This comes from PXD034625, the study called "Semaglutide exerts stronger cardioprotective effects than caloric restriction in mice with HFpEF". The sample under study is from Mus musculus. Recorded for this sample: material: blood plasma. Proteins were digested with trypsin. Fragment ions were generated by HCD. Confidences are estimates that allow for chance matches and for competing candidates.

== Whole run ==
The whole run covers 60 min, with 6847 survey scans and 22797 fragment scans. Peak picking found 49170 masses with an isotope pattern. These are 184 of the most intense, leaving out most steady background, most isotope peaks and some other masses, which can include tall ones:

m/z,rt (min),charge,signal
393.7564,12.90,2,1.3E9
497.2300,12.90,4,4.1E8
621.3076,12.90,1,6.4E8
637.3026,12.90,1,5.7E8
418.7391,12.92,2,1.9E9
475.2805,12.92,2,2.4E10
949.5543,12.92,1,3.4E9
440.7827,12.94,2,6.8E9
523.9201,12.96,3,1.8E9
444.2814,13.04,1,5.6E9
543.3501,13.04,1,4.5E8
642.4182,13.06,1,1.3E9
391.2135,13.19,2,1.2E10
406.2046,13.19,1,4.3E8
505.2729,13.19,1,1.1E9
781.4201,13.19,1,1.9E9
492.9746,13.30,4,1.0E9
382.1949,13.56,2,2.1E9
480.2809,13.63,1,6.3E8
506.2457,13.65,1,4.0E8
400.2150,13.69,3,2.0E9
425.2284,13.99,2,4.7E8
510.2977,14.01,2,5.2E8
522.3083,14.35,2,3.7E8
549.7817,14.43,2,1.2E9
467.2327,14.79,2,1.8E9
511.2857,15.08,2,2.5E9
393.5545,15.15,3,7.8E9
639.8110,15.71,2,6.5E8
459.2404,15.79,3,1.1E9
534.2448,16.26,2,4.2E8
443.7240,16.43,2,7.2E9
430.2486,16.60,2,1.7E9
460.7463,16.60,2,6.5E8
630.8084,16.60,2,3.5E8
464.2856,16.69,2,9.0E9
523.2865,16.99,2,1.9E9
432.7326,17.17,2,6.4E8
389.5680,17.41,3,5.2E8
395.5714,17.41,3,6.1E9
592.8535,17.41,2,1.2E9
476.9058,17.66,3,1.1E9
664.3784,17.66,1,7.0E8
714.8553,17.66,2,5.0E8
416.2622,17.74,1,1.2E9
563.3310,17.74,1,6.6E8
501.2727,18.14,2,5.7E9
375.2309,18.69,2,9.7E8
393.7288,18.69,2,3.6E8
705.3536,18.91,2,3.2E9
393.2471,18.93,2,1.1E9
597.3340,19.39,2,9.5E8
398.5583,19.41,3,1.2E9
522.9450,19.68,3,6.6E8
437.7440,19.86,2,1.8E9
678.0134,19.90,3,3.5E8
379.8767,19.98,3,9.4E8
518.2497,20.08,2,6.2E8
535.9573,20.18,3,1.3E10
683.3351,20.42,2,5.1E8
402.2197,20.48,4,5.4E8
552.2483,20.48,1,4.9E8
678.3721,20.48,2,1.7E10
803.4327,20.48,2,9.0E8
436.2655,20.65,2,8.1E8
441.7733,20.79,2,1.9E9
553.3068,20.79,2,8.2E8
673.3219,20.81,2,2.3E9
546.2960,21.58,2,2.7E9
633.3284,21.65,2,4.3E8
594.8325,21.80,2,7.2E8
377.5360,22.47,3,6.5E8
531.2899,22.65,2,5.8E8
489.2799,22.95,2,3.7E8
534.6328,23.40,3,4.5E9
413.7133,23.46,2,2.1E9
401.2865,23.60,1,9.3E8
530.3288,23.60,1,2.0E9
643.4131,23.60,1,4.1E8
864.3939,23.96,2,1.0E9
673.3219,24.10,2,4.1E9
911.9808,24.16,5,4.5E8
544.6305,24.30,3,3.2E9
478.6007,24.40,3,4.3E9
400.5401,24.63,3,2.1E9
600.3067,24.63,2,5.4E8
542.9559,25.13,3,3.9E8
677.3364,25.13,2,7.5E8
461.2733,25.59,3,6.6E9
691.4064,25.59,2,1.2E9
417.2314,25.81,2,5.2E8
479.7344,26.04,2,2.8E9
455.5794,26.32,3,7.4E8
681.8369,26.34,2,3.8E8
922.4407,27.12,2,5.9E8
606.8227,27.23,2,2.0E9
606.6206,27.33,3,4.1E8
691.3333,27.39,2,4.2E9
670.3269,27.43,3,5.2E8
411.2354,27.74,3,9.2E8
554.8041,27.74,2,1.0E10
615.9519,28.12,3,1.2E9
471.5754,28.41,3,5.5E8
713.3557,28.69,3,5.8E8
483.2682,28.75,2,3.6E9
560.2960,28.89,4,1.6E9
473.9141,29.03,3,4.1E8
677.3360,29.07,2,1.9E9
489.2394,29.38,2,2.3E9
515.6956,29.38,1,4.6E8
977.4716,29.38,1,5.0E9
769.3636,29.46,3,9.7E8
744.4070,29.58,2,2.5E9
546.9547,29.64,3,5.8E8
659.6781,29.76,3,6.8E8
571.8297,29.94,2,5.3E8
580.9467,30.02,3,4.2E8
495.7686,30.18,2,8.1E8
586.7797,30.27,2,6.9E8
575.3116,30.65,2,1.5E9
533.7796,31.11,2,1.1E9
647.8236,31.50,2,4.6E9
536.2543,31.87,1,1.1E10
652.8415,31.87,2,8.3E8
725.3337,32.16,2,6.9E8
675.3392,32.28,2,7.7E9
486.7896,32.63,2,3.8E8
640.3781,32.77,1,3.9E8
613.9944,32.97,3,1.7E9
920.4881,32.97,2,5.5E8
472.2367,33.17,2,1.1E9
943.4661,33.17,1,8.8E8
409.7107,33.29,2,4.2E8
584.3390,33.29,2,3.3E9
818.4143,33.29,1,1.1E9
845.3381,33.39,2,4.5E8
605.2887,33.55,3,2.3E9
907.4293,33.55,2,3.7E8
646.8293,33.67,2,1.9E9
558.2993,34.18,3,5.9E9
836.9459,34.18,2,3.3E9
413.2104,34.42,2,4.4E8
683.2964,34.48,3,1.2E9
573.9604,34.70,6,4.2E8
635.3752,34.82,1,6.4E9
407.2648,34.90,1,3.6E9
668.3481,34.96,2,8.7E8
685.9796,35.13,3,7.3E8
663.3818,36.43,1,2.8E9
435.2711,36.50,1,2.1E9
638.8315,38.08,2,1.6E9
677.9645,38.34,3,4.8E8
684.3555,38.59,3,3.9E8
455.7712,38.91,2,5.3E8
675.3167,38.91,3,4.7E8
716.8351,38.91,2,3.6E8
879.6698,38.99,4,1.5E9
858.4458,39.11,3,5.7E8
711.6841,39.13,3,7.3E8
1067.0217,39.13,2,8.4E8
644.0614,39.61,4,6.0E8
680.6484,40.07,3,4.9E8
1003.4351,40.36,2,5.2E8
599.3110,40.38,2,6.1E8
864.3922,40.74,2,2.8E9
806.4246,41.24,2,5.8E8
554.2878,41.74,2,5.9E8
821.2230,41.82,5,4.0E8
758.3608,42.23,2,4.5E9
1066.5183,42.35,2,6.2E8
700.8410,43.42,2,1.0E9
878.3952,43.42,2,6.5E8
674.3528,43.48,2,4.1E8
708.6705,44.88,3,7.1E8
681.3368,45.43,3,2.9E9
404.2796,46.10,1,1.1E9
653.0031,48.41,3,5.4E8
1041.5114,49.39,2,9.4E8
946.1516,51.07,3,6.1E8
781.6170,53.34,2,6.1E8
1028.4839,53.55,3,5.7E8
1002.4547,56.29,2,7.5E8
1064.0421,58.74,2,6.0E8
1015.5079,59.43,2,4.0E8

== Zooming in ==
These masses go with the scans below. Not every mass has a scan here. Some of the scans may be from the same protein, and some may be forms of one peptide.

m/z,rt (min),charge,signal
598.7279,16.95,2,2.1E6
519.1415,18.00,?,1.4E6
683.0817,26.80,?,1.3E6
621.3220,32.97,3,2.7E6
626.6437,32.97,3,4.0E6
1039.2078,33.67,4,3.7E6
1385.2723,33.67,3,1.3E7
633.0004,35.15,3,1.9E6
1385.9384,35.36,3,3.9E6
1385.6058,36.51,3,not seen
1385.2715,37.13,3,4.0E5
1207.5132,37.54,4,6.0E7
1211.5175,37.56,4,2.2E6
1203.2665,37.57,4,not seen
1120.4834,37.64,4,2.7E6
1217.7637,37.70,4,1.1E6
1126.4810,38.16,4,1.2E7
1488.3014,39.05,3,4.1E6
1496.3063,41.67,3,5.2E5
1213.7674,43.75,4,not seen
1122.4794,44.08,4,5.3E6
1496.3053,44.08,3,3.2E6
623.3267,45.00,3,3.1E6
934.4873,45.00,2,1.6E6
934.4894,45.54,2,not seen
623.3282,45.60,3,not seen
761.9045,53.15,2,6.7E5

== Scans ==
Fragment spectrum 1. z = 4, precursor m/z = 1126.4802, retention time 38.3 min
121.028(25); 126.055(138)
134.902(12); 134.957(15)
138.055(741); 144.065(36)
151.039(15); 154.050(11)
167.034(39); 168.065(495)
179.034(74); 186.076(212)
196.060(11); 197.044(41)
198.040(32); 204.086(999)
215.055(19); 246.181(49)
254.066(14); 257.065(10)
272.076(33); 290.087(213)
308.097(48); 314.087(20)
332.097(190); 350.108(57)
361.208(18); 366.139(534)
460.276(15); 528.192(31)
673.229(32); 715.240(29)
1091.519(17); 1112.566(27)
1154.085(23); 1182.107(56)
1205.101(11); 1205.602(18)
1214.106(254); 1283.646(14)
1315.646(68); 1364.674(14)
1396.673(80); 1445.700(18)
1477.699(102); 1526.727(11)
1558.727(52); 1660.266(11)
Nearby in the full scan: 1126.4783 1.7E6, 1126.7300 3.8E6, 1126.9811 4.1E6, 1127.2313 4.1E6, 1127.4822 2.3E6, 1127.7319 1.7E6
Rank 1: no reliable match

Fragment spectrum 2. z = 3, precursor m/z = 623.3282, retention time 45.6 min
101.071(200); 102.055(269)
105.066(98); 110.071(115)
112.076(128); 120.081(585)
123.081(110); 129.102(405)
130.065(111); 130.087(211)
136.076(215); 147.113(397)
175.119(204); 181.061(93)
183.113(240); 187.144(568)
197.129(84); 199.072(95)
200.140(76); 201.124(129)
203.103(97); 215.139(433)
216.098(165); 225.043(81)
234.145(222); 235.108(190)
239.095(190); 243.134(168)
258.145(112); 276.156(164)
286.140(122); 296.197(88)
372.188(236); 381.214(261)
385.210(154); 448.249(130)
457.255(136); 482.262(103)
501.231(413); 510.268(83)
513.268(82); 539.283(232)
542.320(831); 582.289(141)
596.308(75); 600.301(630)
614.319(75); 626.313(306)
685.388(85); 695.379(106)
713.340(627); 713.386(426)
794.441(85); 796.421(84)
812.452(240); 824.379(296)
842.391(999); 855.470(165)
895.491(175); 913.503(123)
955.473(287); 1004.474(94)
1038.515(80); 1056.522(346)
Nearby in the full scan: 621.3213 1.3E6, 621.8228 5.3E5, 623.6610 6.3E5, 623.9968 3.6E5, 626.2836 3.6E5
Rank 1: SQK[Formyl]EVLVTIESSGTFSK
Assignment confidence: toss-up
Not ruled out: [Formyl]-SQKEVLVTIESSGTFSK, long shot
The fragments leave the site open.
Source protein: Pregnancy zone protein (Pzp, Q61838)
Fragments explained for the first candidate:
y(1)	147.113
y(2)	234.145
y(3)	381.214
y(4)	482.262
y(5)	539.283
y(6)	626.313
y(8)	842.391
y(9)	955.473
y(10)	1056.522
b(2)	216.098
b(3)	372.188
b(4)	501.231
b(5)	600.301
b(6)	713.386
b(7)	812.452
b(8)	913.503
b(8)++	457.255
y(1)-H2O	129.102
y(1)-NH3	130.087
y(8)-H2O	824.379
y(10)-H2O	1038.515
b(2)-NH3	199.072
b(5)-H2O	582.289
b(6)-H2O	695.379
b(7)-H2O	794.441
b(8)-H2O	895.491
b(8)-H2O++	448.249
a(6)	685.388
VT-H2O internal	183.113
TI-CO internal	187.144
TI-H2O internal	197.129
VT internal	201.124
TI internal	215.139
FS internal	235.108
IE internal	243.134
K[Formyl]E-CO internal	258.145
K[Formyl]E internal	286.140
K[Formyl]EV internal	385.210
QK[Formyl]EV internal	513.268
Q immonium	101.071
E immonium	102.055
F immonium	120.081

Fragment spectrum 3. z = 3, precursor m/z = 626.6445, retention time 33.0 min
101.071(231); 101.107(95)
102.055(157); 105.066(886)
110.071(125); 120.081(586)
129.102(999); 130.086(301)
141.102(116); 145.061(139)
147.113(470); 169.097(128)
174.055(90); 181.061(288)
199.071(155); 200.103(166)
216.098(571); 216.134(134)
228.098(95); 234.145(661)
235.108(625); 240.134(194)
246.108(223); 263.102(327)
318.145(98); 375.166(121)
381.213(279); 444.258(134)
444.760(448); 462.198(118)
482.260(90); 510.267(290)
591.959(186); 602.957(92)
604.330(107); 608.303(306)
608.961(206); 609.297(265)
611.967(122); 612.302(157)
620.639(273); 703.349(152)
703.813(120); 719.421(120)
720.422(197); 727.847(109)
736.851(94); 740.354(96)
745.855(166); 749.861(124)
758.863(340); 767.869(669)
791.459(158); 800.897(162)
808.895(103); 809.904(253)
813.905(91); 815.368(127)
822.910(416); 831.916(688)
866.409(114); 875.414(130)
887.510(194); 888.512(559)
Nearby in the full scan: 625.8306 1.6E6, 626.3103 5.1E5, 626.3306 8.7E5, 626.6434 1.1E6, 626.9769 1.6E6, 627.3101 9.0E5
Rank 1: SQKEVLVTIESSGTFSK + a calcium ion in place of two protons (+37.947 Da) (site open)
Assignment confidence: toss-up
Not ruled out: -
Source protein: Pregnancy zone protein (Pzp, Q61838), if the peptide is right
Peaks accounted for:
y(1)	147.113
y(2)	234.145
y(3)	381.213
y(4)	482.260
y(13)++	703.349
y(14)++	767.869
y(15)++	831.916
b(2)	216.098
b(16)++	866.409
y(1)-H2O	129.102
y(1)-NH3	130.086
y(2)-H2O	216.134
y(6)-H2O	608.303
y(14)-H2O++	758.863
y(15)-H2O++	822.910
b(2)-NH3	199.071
b(14)-H2O++	740.354
p-H2O+++	620.639
SG internal	145.061
SGT-H2O internal	228.098
FS internal	235.108
SGT internal	246.108
Q immonium	101.071
K immonium	101.107
E immonium	102.055
F immonium	120.081

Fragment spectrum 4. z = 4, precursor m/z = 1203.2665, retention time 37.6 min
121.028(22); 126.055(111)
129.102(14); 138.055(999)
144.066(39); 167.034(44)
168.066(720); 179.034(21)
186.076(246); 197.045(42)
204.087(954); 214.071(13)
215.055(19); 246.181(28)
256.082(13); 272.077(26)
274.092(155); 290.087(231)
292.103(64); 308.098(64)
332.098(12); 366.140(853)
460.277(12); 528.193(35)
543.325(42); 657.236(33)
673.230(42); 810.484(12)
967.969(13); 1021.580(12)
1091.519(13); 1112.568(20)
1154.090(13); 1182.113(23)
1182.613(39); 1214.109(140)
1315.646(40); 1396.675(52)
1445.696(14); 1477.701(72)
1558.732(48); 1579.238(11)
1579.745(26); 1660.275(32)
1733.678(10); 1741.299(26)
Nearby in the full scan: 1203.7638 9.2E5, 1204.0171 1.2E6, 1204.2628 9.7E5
Rank 1: no reliable match

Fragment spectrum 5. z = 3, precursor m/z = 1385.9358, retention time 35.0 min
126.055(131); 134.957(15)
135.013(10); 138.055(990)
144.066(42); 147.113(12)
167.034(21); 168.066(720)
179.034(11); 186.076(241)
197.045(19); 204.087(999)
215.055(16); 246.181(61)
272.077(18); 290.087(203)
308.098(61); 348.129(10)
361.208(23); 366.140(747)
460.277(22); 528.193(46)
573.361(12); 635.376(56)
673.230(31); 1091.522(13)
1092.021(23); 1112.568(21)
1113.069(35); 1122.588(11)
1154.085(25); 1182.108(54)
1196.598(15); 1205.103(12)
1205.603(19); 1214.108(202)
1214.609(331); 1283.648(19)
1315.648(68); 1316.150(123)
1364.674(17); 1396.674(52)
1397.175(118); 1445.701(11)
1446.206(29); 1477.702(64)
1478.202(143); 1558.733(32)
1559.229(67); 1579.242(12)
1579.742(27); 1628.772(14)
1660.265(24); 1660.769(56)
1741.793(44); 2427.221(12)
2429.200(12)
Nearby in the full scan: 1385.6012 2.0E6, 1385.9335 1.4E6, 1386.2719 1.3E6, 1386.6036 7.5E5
Rank 1: IN[Glycan:HexNAc4Hex5NeuGc1]VSYTGERPSSNM[Oxidation]VIVDVK selected as M+2
Assignment confidence: very likely
Not ruled out: -
Source protein: Pregnancy zone protein (Pzp, Q61838)
Peaks accounted for:
y(1)	147.113
y(2)	246.181
y(3)	361.208
y(4)	460.277
y(5)	573.361
ox HexNAc fragment	138.055
ox HexNAc fragment	144.066
ox HexNAc-2H2O	168.066
ox HexNAc-H2O	186.076
ox HexNAc	204.087
ox NeuGc-H2O	290.087
ox NeuGc	308.098
ox HexHexNAc	366.140
ox Hex2HexNAc	528.193
Y0++	1112.568
Y1++	1214.108
Y2++	1315.648
Y3++	1396.674
Y4++	1477.702
Y5++	1558.733
Y1	2427.221
Y0++ isotope	1113.069
Y1++ isotope	1214.609
Y2++ isotope	1316.150
Y3++ isotope	1397.175
Y4++ isotope	1478.202
Y5++ isotope	1559.229

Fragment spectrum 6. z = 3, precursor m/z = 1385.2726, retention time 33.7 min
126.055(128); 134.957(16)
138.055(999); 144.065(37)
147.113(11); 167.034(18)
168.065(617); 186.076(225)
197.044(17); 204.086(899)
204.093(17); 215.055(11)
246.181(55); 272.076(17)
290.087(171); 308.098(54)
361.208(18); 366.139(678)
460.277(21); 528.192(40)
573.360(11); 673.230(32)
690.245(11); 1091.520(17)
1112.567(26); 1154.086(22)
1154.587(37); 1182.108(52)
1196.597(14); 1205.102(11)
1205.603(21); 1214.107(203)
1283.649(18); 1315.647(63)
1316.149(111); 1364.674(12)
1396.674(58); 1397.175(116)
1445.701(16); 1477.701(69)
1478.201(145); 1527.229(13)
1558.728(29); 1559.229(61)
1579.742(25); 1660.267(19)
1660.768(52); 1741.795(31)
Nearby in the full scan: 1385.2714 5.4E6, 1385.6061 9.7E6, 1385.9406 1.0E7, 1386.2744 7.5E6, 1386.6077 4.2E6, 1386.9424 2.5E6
Rank 1: IN[Glycan:HexNAc4Hex5NeuGc1]VSYTGERPSSNM[Oxidation]VIVDVK
Assignment confidence: very likely
Not ruled out: -
Source protein: Pregnancy zone protein (Pzp, Q61838)
Peaks accounted for:
y(1)	147.113
y(2)	246.181
y(3)	361.208
y(4)	460.277
y(5)	573.360
ox HexNAc fragment	138.055
ox HexNAc fragment	144.065
ox HexNAc-2H2O	168.065
ox HexNAc-H2O	186.076
ox HexNAc	204.086
ox NeuGc-H2O	290.087
ox NeuGc	308.098
ox HexHexNAc	366.139
ox Hex2HexNAc	528.192
Y0++	1112.567
Y1++	1214.107
Y2++	1315.647
Y3++	1396.674
Y4++	1477.701
Y5++	1558.728
Y2++ isotope	1316.149
Y3++ isotope	1397.175
Y4++ isotope	1478.201
Y5++ isotope	1559.229

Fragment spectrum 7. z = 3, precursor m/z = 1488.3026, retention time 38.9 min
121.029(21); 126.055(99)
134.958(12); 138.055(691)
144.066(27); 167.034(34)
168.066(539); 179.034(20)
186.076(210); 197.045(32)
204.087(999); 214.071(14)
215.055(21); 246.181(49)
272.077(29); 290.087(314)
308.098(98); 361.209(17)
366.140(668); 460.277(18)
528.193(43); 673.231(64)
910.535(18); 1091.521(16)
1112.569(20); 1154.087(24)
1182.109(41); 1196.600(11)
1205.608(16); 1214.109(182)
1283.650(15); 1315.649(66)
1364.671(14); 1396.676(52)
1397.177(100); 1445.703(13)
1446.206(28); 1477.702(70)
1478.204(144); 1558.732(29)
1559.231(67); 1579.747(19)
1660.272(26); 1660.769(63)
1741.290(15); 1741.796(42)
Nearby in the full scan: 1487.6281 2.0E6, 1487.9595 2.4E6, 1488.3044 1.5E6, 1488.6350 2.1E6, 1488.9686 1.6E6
Rank 1: not identified

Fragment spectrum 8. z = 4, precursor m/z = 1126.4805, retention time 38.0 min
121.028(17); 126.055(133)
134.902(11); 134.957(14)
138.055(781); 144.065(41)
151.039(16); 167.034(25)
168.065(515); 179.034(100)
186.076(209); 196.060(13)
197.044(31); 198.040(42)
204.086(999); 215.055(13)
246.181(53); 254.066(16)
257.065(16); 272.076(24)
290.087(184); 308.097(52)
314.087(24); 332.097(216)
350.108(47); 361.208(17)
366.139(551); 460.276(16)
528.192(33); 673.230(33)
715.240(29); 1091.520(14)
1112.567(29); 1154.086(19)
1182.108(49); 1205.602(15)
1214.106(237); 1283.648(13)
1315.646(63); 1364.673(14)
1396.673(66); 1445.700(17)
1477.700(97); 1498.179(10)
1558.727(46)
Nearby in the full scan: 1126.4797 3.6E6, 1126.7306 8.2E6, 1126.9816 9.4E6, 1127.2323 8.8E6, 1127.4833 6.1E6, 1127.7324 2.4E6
Rank 1: no confident match

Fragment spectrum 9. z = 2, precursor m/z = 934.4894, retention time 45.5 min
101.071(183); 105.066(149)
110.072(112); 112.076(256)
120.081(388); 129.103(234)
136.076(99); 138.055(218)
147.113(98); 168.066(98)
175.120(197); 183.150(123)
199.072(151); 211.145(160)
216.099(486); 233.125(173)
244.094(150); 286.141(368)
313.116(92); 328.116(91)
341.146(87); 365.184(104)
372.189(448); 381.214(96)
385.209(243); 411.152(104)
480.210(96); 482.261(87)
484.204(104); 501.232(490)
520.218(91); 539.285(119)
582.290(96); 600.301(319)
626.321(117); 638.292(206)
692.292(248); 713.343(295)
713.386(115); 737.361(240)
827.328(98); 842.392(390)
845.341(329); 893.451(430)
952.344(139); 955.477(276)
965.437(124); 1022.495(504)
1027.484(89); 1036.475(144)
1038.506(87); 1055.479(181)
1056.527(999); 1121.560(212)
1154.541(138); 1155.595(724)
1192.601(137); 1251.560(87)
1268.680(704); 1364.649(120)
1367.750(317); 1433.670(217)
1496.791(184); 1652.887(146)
Rank 1: SQK[Formyl]EVLVTIESSGTFSK
Assignment confidence: very likely
Not ruled out: -
Source protein: Pregnancy zone protein (Pzp, Q61838)
Peaks accounted for:
y(1)	147.113
y(3)	381.214
y(4)	482.261
y(5)	539.285
y(6)	626.321
y(7)	713.343
y(8)	842.392
y(9)	955.477
y(10)	1056.527
y(11)	1155.595
y(12)	1268.680
y(13)	1367.750
y(14)	1496.791
y(15)	1652.887
b(2)	216.099
b(3)	372.189
b(4)	501.232
b(5)	600.301
b(6)	713.386
y(1)-H2O	129.103
y(10)-H2O	1038.506
b(2)-NH3	199.072
b(4)-NH3	484.204
b(5)-H2O	582.290
K[Formyl]E internal	286.141
K[Formyl]EV internal	385.209
Q immonium	101.071
F immonium	120.081

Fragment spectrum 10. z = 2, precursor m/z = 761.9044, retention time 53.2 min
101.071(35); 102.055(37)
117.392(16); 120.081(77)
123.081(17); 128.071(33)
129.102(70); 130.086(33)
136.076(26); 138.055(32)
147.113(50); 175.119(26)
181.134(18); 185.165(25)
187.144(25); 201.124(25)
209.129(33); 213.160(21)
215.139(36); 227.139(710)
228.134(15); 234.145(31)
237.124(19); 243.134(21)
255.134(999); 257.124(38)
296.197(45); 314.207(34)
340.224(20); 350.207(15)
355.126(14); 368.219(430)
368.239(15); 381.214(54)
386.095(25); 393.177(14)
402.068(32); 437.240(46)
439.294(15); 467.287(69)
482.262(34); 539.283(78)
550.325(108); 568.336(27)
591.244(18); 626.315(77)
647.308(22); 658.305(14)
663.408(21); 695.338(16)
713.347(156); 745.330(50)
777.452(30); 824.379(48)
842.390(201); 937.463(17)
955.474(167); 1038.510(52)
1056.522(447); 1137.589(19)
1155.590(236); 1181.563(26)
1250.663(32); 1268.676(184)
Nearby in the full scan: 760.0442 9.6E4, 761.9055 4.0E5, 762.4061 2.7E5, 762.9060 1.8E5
Compared with scan 9, this peptide measures about 345.17 Da lighter. The peaks in common include that scan's y(5), y(6), y(7), y(8), y(9), y(10), y(11) and y(12). Moved by the same mass: that scan's b(5) to 255.134 (b(2) here), b(6) to 368.219 (b(3) here).
Rank 1: [Delta:H(2)C(2)]-EVLVTIESSGTFSK
Assignment confidence: very likely
Not ruled out: -
Source protein: Pregnancy zone protein (Pzp, Q61838)
Peaks accounted for:
y(1)	147.113
y(2)	234.145
y(3)	381.214
y(4)	482.262
y(5)	539.283
y(6)	626.315
y(7)	713.347
y(8)	842.390
y(9)	955.474
y(10)	1056.522
y(11)	1155.590
y(12)	1268.676
b(2)	255.134
b(3)	368.219
b(4)	467.287
b(5)	568.336
y(1)-H2O	129.102
y(1)-NH3	130.086
y(7)-H2O	695.338
y(8)-H2O	824.379
y(9)-H2O	937.463
y(10)-H2O	1038.510
y(11)-H2O	1137.589
y(12)-H2O	1250.663
b(2)-H2O	237.124
b(3)-H2O	350.207
b(5)-H2O	550.325
b(6)-H2O	663.408
a(1)	128.071
a(2)	227.139
a(3)	340.224
a(4)	439.294
VL-CO internal	185.165
TI-CO internal	187.144
VT internal	201.124
VL internal	213.160
TI internal	215.139
IE internal	243.134
LVT-H2O internal	296.197
LVT internal	314.207
SGTF internal	393.177
E immonium	102.055
F immonium	120.081

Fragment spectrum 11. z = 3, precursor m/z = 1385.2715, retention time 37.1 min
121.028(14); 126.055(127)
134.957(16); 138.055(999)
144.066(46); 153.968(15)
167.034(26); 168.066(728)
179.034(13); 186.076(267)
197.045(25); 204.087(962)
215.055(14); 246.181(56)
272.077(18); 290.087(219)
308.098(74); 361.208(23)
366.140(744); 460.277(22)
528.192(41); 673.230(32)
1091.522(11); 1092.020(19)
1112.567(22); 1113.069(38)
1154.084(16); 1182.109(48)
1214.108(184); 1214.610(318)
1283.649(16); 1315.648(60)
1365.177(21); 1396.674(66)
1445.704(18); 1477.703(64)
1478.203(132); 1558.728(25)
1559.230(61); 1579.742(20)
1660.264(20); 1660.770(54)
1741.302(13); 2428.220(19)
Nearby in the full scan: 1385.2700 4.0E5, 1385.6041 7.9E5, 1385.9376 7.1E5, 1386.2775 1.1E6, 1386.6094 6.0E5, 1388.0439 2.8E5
Rank 1: unassigned

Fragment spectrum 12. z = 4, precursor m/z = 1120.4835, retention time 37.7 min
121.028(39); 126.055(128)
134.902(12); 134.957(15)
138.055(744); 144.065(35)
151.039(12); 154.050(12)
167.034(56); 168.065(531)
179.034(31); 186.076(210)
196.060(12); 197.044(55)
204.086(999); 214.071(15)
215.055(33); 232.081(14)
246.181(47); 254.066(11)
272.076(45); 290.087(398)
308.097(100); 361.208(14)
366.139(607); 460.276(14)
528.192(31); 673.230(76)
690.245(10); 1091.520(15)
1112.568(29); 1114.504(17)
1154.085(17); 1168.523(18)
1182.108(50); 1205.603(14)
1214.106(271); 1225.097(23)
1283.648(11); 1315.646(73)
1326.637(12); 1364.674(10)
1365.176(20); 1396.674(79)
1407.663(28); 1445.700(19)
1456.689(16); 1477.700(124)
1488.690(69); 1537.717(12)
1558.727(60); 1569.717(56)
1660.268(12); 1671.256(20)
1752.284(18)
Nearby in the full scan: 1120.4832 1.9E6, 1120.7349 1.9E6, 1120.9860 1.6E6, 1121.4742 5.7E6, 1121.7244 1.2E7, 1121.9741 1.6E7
Rank 1: none found

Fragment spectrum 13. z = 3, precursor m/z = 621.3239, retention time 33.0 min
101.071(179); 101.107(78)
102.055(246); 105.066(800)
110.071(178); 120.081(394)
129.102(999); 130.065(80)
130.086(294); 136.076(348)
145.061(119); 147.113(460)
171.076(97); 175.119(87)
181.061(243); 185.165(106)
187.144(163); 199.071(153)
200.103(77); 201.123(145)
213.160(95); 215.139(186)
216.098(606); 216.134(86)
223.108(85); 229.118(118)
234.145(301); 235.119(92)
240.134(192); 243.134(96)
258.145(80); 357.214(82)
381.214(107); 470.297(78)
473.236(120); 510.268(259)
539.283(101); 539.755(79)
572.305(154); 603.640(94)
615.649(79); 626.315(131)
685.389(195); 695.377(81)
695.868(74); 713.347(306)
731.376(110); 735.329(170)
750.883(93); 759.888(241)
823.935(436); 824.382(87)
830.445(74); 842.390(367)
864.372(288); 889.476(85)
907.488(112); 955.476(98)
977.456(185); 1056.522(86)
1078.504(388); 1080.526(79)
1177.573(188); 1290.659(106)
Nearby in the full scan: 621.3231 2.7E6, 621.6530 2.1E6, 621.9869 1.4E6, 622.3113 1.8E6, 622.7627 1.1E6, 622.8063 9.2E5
Against scan 9, the neutral mass is about 6.01 Da lighter. The peaks in common include scan 9's b(2), y(1), y(3), y(5), y(6) and y(7).
Rank 1: SQKEVLVTIESSGTFSK, carrying a sodium ion in place of a proton (+21.982 Da) at an undetermined site
Assignment confidence: very likely
Not ruled out: -
Source protein: Pregnancy zone protein (Pzp, Q61838)
Peaks accounted for:
y(1)	147.113
y(2)	234.145
y(3)	381.214
y(5)	539.283
y(6)	626.315
y(7)	713.347
y(8)	864.372
y(9)	977.456
y(10)	1078.504
y(10)++	539.755
y(11)	1177.573
y(12)	1290.659
y(14)++	759.888
y(15)++	823.935
b(2)	216.098
b(4)	473.236
b(5)	572.305
b(6)	685.389
y(1)-H2O	129.102
y(1)-NH3	130.086
y(2)-H2O	216.134
y(14)-H2O++	750.883
b(2)-NH3	199.071
p-NH3+++	615.649
SG internal	145.061
VL-CO internal	185.165
TI-CO internal	187.144
VT internal	201.123
VL internal	213.160
TI internal	215.139
EV internal	229.118
KE-H2O internal	240.134
KE internal	258.145
KEV internal	357.214
KEVL internal	470.297
Q immonium	101.071
K immonium	101.107
E immonium	102.055
F immonium	120.081

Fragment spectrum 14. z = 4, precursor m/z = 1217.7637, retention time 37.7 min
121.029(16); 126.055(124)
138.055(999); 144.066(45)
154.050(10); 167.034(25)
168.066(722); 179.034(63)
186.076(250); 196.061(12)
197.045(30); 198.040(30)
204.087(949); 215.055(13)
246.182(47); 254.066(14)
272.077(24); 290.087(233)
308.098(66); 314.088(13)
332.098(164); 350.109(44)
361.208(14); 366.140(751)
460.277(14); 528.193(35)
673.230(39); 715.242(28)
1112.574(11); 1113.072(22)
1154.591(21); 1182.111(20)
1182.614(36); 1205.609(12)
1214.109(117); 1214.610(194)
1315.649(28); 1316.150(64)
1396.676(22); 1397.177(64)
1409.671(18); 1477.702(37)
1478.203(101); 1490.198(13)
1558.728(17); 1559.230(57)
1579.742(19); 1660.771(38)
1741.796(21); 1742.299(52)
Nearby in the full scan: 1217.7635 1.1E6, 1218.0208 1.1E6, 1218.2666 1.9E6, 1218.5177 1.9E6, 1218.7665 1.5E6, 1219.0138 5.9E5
Rank 1: not identified

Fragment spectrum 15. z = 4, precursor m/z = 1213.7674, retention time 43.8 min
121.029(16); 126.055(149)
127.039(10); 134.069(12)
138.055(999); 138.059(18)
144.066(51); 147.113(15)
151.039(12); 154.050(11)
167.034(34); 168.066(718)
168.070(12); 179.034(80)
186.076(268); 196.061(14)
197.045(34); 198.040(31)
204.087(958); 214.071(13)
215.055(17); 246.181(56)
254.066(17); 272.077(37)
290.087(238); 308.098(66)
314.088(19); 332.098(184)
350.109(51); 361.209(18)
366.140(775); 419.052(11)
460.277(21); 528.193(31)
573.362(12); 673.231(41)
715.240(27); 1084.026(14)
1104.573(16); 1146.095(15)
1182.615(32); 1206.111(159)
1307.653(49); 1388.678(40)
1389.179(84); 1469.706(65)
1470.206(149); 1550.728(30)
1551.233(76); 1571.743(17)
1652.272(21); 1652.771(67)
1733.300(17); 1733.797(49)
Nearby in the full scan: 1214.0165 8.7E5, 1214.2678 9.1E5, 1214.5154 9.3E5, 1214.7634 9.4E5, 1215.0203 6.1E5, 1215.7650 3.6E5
Rank 1: IN[Glycan:HexNAc6Hex5NeuGc2]VSYTGERPSSNMVIVDVK selected as M+1
Assignment confidence: very likely
Not ruled out: -
Source protein: Pregnancy zone protein (Pzp, Q61838)
Peaks accounted for:
y(1)	147.113
y(2)	246.181
y(3)	361.209
y(4)	460.277
y(5)	573.362
ox HexNAc fragment	138.055
ox HexNAc fragment	144.066
ox HexNAc-2H2O	168.066
ox HexNAc-H2O	186.076
ox HexNAc	204.087
ox NeuGc-H2O	290.087
ox NeuGc	308.098
ox HexHexNAc	366.140
ox Hex2HexNAc	528.193
Y0++	1104.573
Y1++	1206.111
Y2++	1307.653
Y3++	1388.678
Y4++	1469.706
Y5++	1550.728
Y3++ isotope	1389.179
Y4++ isotope	1470.206
Y5++ isotope	1551.233

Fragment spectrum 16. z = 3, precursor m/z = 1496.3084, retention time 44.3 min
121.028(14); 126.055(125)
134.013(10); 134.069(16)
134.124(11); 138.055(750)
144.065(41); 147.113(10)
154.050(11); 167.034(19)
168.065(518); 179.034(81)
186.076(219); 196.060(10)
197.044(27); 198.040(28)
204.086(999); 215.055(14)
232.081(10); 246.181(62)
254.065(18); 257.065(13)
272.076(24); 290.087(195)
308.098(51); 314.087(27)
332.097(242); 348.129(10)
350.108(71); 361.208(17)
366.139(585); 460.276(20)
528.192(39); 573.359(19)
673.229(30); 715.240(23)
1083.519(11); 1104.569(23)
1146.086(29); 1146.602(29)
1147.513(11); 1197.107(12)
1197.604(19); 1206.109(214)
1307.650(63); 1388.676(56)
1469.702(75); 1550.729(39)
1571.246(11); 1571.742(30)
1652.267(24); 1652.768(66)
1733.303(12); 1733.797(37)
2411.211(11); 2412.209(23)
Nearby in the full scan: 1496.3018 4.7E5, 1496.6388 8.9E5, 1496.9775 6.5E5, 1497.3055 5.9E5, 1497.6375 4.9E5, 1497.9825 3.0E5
Rank 1: IN[Glycan:HexNAc5Hex4NeuGc2]VSYTGERPSSNMVIVDVK selected as M+1
Assignment confidence: very likely
Not ruled out: -
Source protein: Pregnancy zone protein (Pzp, Q61838)
Peaks accounted for:
y(1)	147.113
y(2)	246.181
y(3)	361.208
y(4)	460.276
y(5)	573.359
ox HexNAc fragment	138.055
ox HexNAc fragment	144.065
ox HexNAc-2H2O	168.065
ox HexNAc-H2O	186.076
ox HexNAc	204.086
ox NeuGc-H2O	290.087
ox NeuGc	308.098
ox HexHexNAc	366.139
ox Hex2HexNAc	528.192
Y0++	1104.569
Y1++	1206.109
Y2++	1307.650
Y3++	1388.676
Y4++	1469.702
Y5++	1550.729
Y1	2411.211
Y1 isotope	2412.209

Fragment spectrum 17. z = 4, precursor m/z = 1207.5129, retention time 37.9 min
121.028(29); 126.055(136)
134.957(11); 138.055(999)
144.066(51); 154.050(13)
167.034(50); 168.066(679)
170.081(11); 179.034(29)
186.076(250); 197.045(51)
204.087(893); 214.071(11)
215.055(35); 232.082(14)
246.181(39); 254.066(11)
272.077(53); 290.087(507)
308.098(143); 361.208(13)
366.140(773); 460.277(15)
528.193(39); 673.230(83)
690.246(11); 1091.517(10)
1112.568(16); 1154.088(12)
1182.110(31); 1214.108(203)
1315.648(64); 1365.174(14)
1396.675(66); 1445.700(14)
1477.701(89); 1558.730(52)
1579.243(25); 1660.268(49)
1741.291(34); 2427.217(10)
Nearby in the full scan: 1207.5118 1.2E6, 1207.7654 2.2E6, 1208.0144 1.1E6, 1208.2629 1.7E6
Rank 1: no reliable match

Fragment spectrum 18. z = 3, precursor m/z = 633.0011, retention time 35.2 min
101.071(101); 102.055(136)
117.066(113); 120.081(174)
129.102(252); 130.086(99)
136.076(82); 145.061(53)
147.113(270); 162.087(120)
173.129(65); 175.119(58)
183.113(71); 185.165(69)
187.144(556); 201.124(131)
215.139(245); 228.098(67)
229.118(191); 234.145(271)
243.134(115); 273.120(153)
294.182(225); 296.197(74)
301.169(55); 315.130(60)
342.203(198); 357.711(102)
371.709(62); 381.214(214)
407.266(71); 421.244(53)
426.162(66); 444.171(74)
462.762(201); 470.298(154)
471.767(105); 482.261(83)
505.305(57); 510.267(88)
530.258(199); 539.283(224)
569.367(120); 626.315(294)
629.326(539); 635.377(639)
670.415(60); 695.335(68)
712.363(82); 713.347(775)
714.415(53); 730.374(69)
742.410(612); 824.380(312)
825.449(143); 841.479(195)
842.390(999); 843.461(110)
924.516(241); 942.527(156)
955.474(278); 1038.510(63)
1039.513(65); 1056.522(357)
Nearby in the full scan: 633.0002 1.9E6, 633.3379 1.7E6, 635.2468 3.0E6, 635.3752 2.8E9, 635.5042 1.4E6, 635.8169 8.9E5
Relative to scan 9, this peptide measures about 29.02 Da heavier. Recurring here: that scan's y(3), y(4), y(5), y(6), y(7), y(8), y(9) and y(10). Moved by the same mass: that scan's b(4) to 530.258, b(5) to 629.326, b(6) to 742.410.
Rank 1: [Carbamidomethyl]-SQKEVLVTIESSGTFSK
Assignment confidence: likely
Not ruled out: -
Source protein: Pregnancy zone protein (Pzp, Q61838), if the peptide is right
Peaks accounted for:
y(1)	147.113
y(2)	234.145
y(3)	381.214
y(4)	482.261
y(5)	539.283
y(6)	626.315
y(7)	713.347
y(8)	842.390
y(9)	955.474
y(10)	1056.522
b(1)	145.061
b(2)	273.120
b(4)	530.258
b(5)	629.326
b(6)	742.410
b(6)++	371.709
b(7)	841.479
b(7)++	421.244
b(8)	942.527
b(8)++	471.767
y(1)-H2O	129.102
y(1)-NH3	130.086
y(7)-H2O	695.335
y(8)-H2O	824.380
y(10)-H2O	1038.510
b(8)-H2O	924.516
b(8)-H2O++	462.762
a(1)	117.066
a(6)	714.415
VT-CO internal	173.129
VT-H2O internal	183.113
TI-CO internal	187.144
VT internal	201.124
TI internal	215.139
EV internal	229.118
IE internal	243.134
EVL internal	342.203
KEVL internal	470.298
Q immonium	101.071
E immonium	102.055
F immonium	120.081
y(10)-H2O isotope	1039.513

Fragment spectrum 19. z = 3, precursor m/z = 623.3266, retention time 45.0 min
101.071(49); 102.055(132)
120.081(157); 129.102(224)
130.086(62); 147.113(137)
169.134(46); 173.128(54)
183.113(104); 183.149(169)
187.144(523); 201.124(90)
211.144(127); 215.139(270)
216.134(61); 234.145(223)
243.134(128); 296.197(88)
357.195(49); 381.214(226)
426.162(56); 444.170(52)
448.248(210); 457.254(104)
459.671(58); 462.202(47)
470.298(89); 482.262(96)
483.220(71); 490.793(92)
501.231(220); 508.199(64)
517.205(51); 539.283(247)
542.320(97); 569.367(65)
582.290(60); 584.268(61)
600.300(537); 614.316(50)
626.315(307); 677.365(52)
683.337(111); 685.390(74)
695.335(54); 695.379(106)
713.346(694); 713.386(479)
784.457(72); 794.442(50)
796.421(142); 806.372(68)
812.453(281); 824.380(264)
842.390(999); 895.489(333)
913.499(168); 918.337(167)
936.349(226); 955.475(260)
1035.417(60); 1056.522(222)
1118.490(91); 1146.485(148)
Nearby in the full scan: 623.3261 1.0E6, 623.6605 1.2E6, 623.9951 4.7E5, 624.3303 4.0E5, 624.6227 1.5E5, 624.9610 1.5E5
Same neutral mass as scan 9, at another charge. A modification may sit on another residue here, which would move the fragments between the two sites. Shared peaks include scan 9's y(3), y(4), y(5), y(6), y(7), y(8), y(9) and y(10).
Rank 1: [Formyl]-SQKEVLVTIESSGTFSK
Assignment confidence: likely
Not ruled out: S[Formyl]QKEVLVTIESSGTFSK, long shot
The fragments leave the site open.
Source protein: Pregnancy zone protein (Pzp, Q61838)
Fragments explained for the first candidate:
y(1)	147.113
y(2)	234.145
y(3)	381.214
y(4)	482.262
y(5)	539.283
y(6)	626.315
y(7)	713.346
y(8)	842.390
y(9)	955.475
y(10)	1056.522
b(4)	501.231
b(5)	600.300
b(6)	713.386
b(6)++	357.195
b(7)	812.453
b(8)	913.499
b(8)++	457.254
y(1)-H2O	129.102
y(1)-NH3	130.086
y(2)-H2O	216.134
y(7)-H2O	695.335
y(8)-H2O	824.380
b(4)-H2O	483.220
b(5)-H2O	582.290
b(6)-H2O	695.379
b(7)-H2O	794.442
b(8)-H2O	895.489
b(8)-H2O++	448.248
a(6)	685.390
a(7)	784.457
VT-CO internal	173.128
VT-H2O internal	183.113
TI-CO internal	187.144
VT internal	201.124
TI internal	215.139
IE internal	243.134
KEVL internal	470.298
Q immonium	101.071
E immonium	102.055
F immonium	120.081

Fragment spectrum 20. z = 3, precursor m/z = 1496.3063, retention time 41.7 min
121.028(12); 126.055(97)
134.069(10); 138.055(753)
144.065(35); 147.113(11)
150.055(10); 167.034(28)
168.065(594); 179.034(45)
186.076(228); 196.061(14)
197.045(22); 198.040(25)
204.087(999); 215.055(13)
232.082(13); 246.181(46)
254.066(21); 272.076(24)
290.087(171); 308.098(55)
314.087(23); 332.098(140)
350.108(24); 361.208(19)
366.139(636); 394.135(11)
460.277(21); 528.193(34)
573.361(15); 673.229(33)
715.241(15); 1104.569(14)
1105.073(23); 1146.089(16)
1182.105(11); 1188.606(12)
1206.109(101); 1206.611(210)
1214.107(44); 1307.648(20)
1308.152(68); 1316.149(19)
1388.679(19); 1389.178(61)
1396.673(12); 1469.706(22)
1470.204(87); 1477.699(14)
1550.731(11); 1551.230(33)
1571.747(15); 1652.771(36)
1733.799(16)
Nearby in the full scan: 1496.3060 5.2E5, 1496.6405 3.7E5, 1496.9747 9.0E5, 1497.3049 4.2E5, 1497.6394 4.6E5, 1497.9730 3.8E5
Rank 1: IN[Glycan:HexNAc5Hex4NeuGc2]VSYTGERPSSNMVIVDVK selected as M+1
Assignment confidence: very likely
Not ruled out: -
Source protein: Pregnancy zone protein (Pzp, Q61838)
Peaks accounted for:
y(1)	147.113
y(2)	246.181
y(3)	361.208
y(4)	460.277
y(5)	573.361
ox HexNAc fragment	138.055
ox HexNAc fragment	144.065
ox HexNAc-2H2O	168.065
ox HexNAc-H2O	186.076
ox HexNAc	204.087
ox NeuGc-H2O	290.087
ox NeuGc	308.098
ox HexHexNAc	366.139
ox Hex2HexNAc	528.193
Y0++	1104.569
Y1++	1206.109
Y2++	1307.648
Y3++	1388.679
Y4++	1469.706
Y5++	1550.731
Y0++ isotope	1105.073
Y1++ isotope	1206.611
Y2++ isotope	1308.152
Y3++ isotope	1389.178
Y4++ isotope	1470.204
Y5++ isotope	1551.230

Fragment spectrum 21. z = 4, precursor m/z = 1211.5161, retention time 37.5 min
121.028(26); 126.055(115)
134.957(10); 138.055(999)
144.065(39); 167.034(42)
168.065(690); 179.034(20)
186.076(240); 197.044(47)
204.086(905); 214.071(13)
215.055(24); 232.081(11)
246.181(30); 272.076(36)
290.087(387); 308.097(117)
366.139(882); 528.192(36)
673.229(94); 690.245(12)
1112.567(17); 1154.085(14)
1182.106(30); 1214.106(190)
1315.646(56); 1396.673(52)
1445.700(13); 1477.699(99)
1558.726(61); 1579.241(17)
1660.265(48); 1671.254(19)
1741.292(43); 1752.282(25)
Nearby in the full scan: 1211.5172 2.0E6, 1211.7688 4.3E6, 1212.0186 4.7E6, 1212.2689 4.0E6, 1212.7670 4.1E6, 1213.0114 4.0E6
Rank 1: unknown

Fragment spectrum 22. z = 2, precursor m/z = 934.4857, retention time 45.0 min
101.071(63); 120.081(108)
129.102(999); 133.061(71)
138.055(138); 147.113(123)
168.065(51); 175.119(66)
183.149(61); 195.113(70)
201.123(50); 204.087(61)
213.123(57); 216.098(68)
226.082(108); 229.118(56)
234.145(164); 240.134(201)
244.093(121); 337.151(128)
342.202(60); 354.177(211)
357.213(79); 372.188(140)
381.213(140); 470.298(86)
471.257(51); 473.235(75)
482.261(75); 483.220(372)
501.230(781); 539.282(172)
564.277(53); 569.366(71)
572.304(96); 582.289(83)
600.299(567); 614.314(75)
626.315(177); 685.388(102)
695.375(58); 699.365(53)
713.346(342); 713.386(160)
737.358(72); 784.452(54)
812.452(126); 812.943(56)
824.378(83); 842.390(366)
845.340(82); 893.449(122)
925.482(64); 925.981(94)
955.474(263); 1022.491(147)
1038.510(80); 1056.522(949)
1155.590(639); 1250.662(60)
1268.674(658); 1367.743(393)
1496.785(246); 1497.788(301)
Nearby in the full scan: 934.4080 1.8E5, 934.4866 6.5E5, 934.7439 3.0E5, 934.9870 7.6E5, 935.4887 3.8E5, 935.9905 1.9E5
Same precursor as scan 9. A modification may sit on another residue here, which would move the fragments between the two sites. The peaks in common include that scan's y(7), y(8), y(9), y(10), y(11), y(12), y(13) and y(14).
Rank 1: [Formyl]-SQKEVLVTIESSGTFSK
Assignment confidence: very likely
Not ruled out: -
Source protein: Pregnancy zone protein (Pzp, Q61838)
Peaks accounted for:
y(1)	147.113
y(2)	234.145
y(3)	381.213
y(4)	482.261
y(5)	539.282
y(6)	626.315
y(7)	713.346
y(8)	842.390
y(9)	955.474
y(10)	1056.522
y(11)	1155.590
y(12)	1268.674
y(13)	1367.743
y(14)	1496.785
y(15)++	812.943
b(2)	244.093
b(3)	372.188
b(4)	501.230
b(5)	600.299
b(6)	713.386
b(7)	812.452
y(1)-H2O	129.102
y(8)-H2O	824.378
y(10)-H2O	1038.510
y(12)-H2O	1250.662
b(2)-H2O	226.082
b(3)-H2O	354.177
b(4)-H2O	483.220
b(5)-H2O	582.289
b(6)-H2O	695.375
a(2)	216.098
a(4)	473.235
a(5)	572.304
a(6)	685.388
a(7)	784.452
p-H2O++	925.482
p-NH3++	925.981
VT internal	201.123
EV internal	229.118
EVL internal	342.202
KEV internal	357.213
KEVL internal	470.298
Q immonium	101.071
F immonium	120.081
y(14) isotope	1497.788

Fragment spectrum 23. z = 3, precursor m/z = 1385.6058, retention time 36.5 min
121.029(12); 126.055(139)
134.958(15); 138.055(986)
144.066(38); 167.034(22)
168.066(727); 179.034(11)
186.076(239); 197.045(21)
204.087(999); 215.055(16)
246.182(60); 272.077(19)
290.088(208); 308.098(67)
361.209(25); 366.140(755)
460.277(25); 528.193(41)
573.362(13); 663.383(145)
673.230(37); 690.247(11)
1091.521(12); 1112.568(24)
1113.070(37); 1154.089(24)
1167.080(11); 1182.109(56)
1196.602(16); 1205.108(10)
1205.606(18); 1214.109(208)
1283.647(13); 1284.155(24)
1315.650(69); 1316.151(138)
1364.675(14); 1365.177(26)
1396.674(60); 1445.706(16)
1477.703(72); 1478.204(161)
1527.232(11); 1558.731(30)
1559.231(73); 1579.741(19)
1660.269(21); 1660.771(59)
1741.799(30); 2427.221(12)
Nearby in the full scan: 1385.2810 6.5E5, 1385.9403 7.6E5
Rank 1: IN[Glycan:HexNAc4Hex5NeuGc1]VSYTGERPSSNM[Oxidation]VIVDVK selected as M+1
Assignment confidence: very likely
Not ruled out: -
Source protein: Pregnancy zone protein (Pzp, Q61838)
Peaks accounted for:
y(2)	246.182
y(3)	361.209
y(4)	460.277
y(5)	573.362
ox HexNAc fragment	138.055
ox HexNAc fragment	144.066
ox HexNAc-2H2O	168.066
ox HexNAc-H2O	186.076
ox HexNAc	204.087
ox NeuGc-H2O	290.088
ox NeuGc	308.098
ox HexHexNAc	366.140
ox Hex2HexNAc	528.193
Y0++	1112.568
Y1++	1214.109
Y2++	1315.650
Y3++	1396.674
Y4++	1477.703
Y5++	1558.731
Y1	2427.221
Y0++ isotope	1113.070
Y2++ isotope	1316.151
Y4++ isotope	1478.204
Y5++ isotope	1559.231

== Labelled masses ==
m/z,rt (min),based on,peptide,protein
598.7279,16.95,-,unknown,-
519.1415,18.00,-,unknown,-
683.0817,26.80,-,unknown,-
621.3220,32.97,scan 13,SQKEVLVTIESSGTFSK + a sodium ion in place of a proton (+21.982 Da) (site open),Pzp
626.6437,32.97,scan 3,"SQKEVLVTIESSGTFSK, carrying a calcium ion in place of two protons (+37.947 Da) at an undetermined site (only a guess)","Pzp, if the peptide is right"
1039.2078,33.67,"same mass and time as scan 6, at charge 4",IN[Glycan:HexNAc4Hex5NeuGc1]VSYTGERPSSNM[Oxidation]VIVDVK,Pzp
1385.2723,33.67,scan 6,IN[Glycan:HexNAc4Hex5NeuGc1]VSYTGERPSSNM[Oxidation]VIVDVK,Pzp
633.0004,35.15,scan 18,[Carbamidomethyl]-SQKEVLVTIESSGTFSK (uncertain),"Pzp, if the peptide is right"
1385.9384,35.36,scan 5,IN[Glycan:HexNAc4Hex5NeuGc1]VSYTGERPSSNM[Oxidation]VIVDVK selected as M+2,Pzp
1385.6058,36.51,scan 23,IN[Glycan:HexNAc4Hex5NeuGc1]VSYTGERPSSNM[Oxidation]VIVDVK selected as M+1,Pzp
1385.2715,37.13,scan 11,unknown,-
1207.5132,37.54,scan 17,unknown,-
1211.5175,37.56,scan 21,unknown,-
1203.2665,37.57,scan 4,unknown,-
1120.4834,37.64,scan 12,unknown,-
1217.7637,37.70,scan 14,unknown,-
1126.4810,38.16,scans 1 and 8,unknown,-
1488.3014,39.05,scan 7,unknown,-
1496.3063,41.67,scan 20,IN[Glycan:HexNAc5Hex4NeuGc2]VSYTGERPSSNMVIVDVK selected as M+1,Pzp
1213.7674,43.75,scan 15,IN[Glycan:HexNAc6Hex5NeuGc2]VSYTGERPSSNMVIVDVK selected as M+1,Pzp
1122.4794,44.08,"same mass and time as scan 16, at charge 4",IN[Glycan:HexNAc5Hex4NeuGc2]VSYTGERPSSNMVIVDVK selected as M+1,Pzp
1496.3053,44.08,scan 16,IN[Glycan:HexNAc5Hex4NeuGc2]VSYTGERPSSNMVIVDVK selected as M+1,Pzp
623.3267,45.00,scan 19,[Formyl]-SQKEVLVTIESSGTFSK (site uncertain),Pzp
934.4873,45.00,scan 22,[Formyl]-SQKEVLVTIESSGTFSK,Pzp
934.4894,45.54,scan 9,SQK[Formyl]EVLVTIESSGTFSK,Pzp
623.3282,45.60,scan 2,SQK[Formyl]EVLVTIESSGTFSK (site uncertain),Pzp
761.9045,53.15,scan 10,[Delta:H(2)C(2)]-EVLVTIESSGTFSK,Pzp

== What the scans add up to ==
- Scans 2, 5, 6, 9, 10, 13, 15, 16, 19, 20, 22 and 23: 3 peptides of Pregnancy zone protein (Pzp, Q61838). These scans cover residues 1290-1306 and 1384-1403 of its 1495 residues. Scans 3 and 18 may belong here too.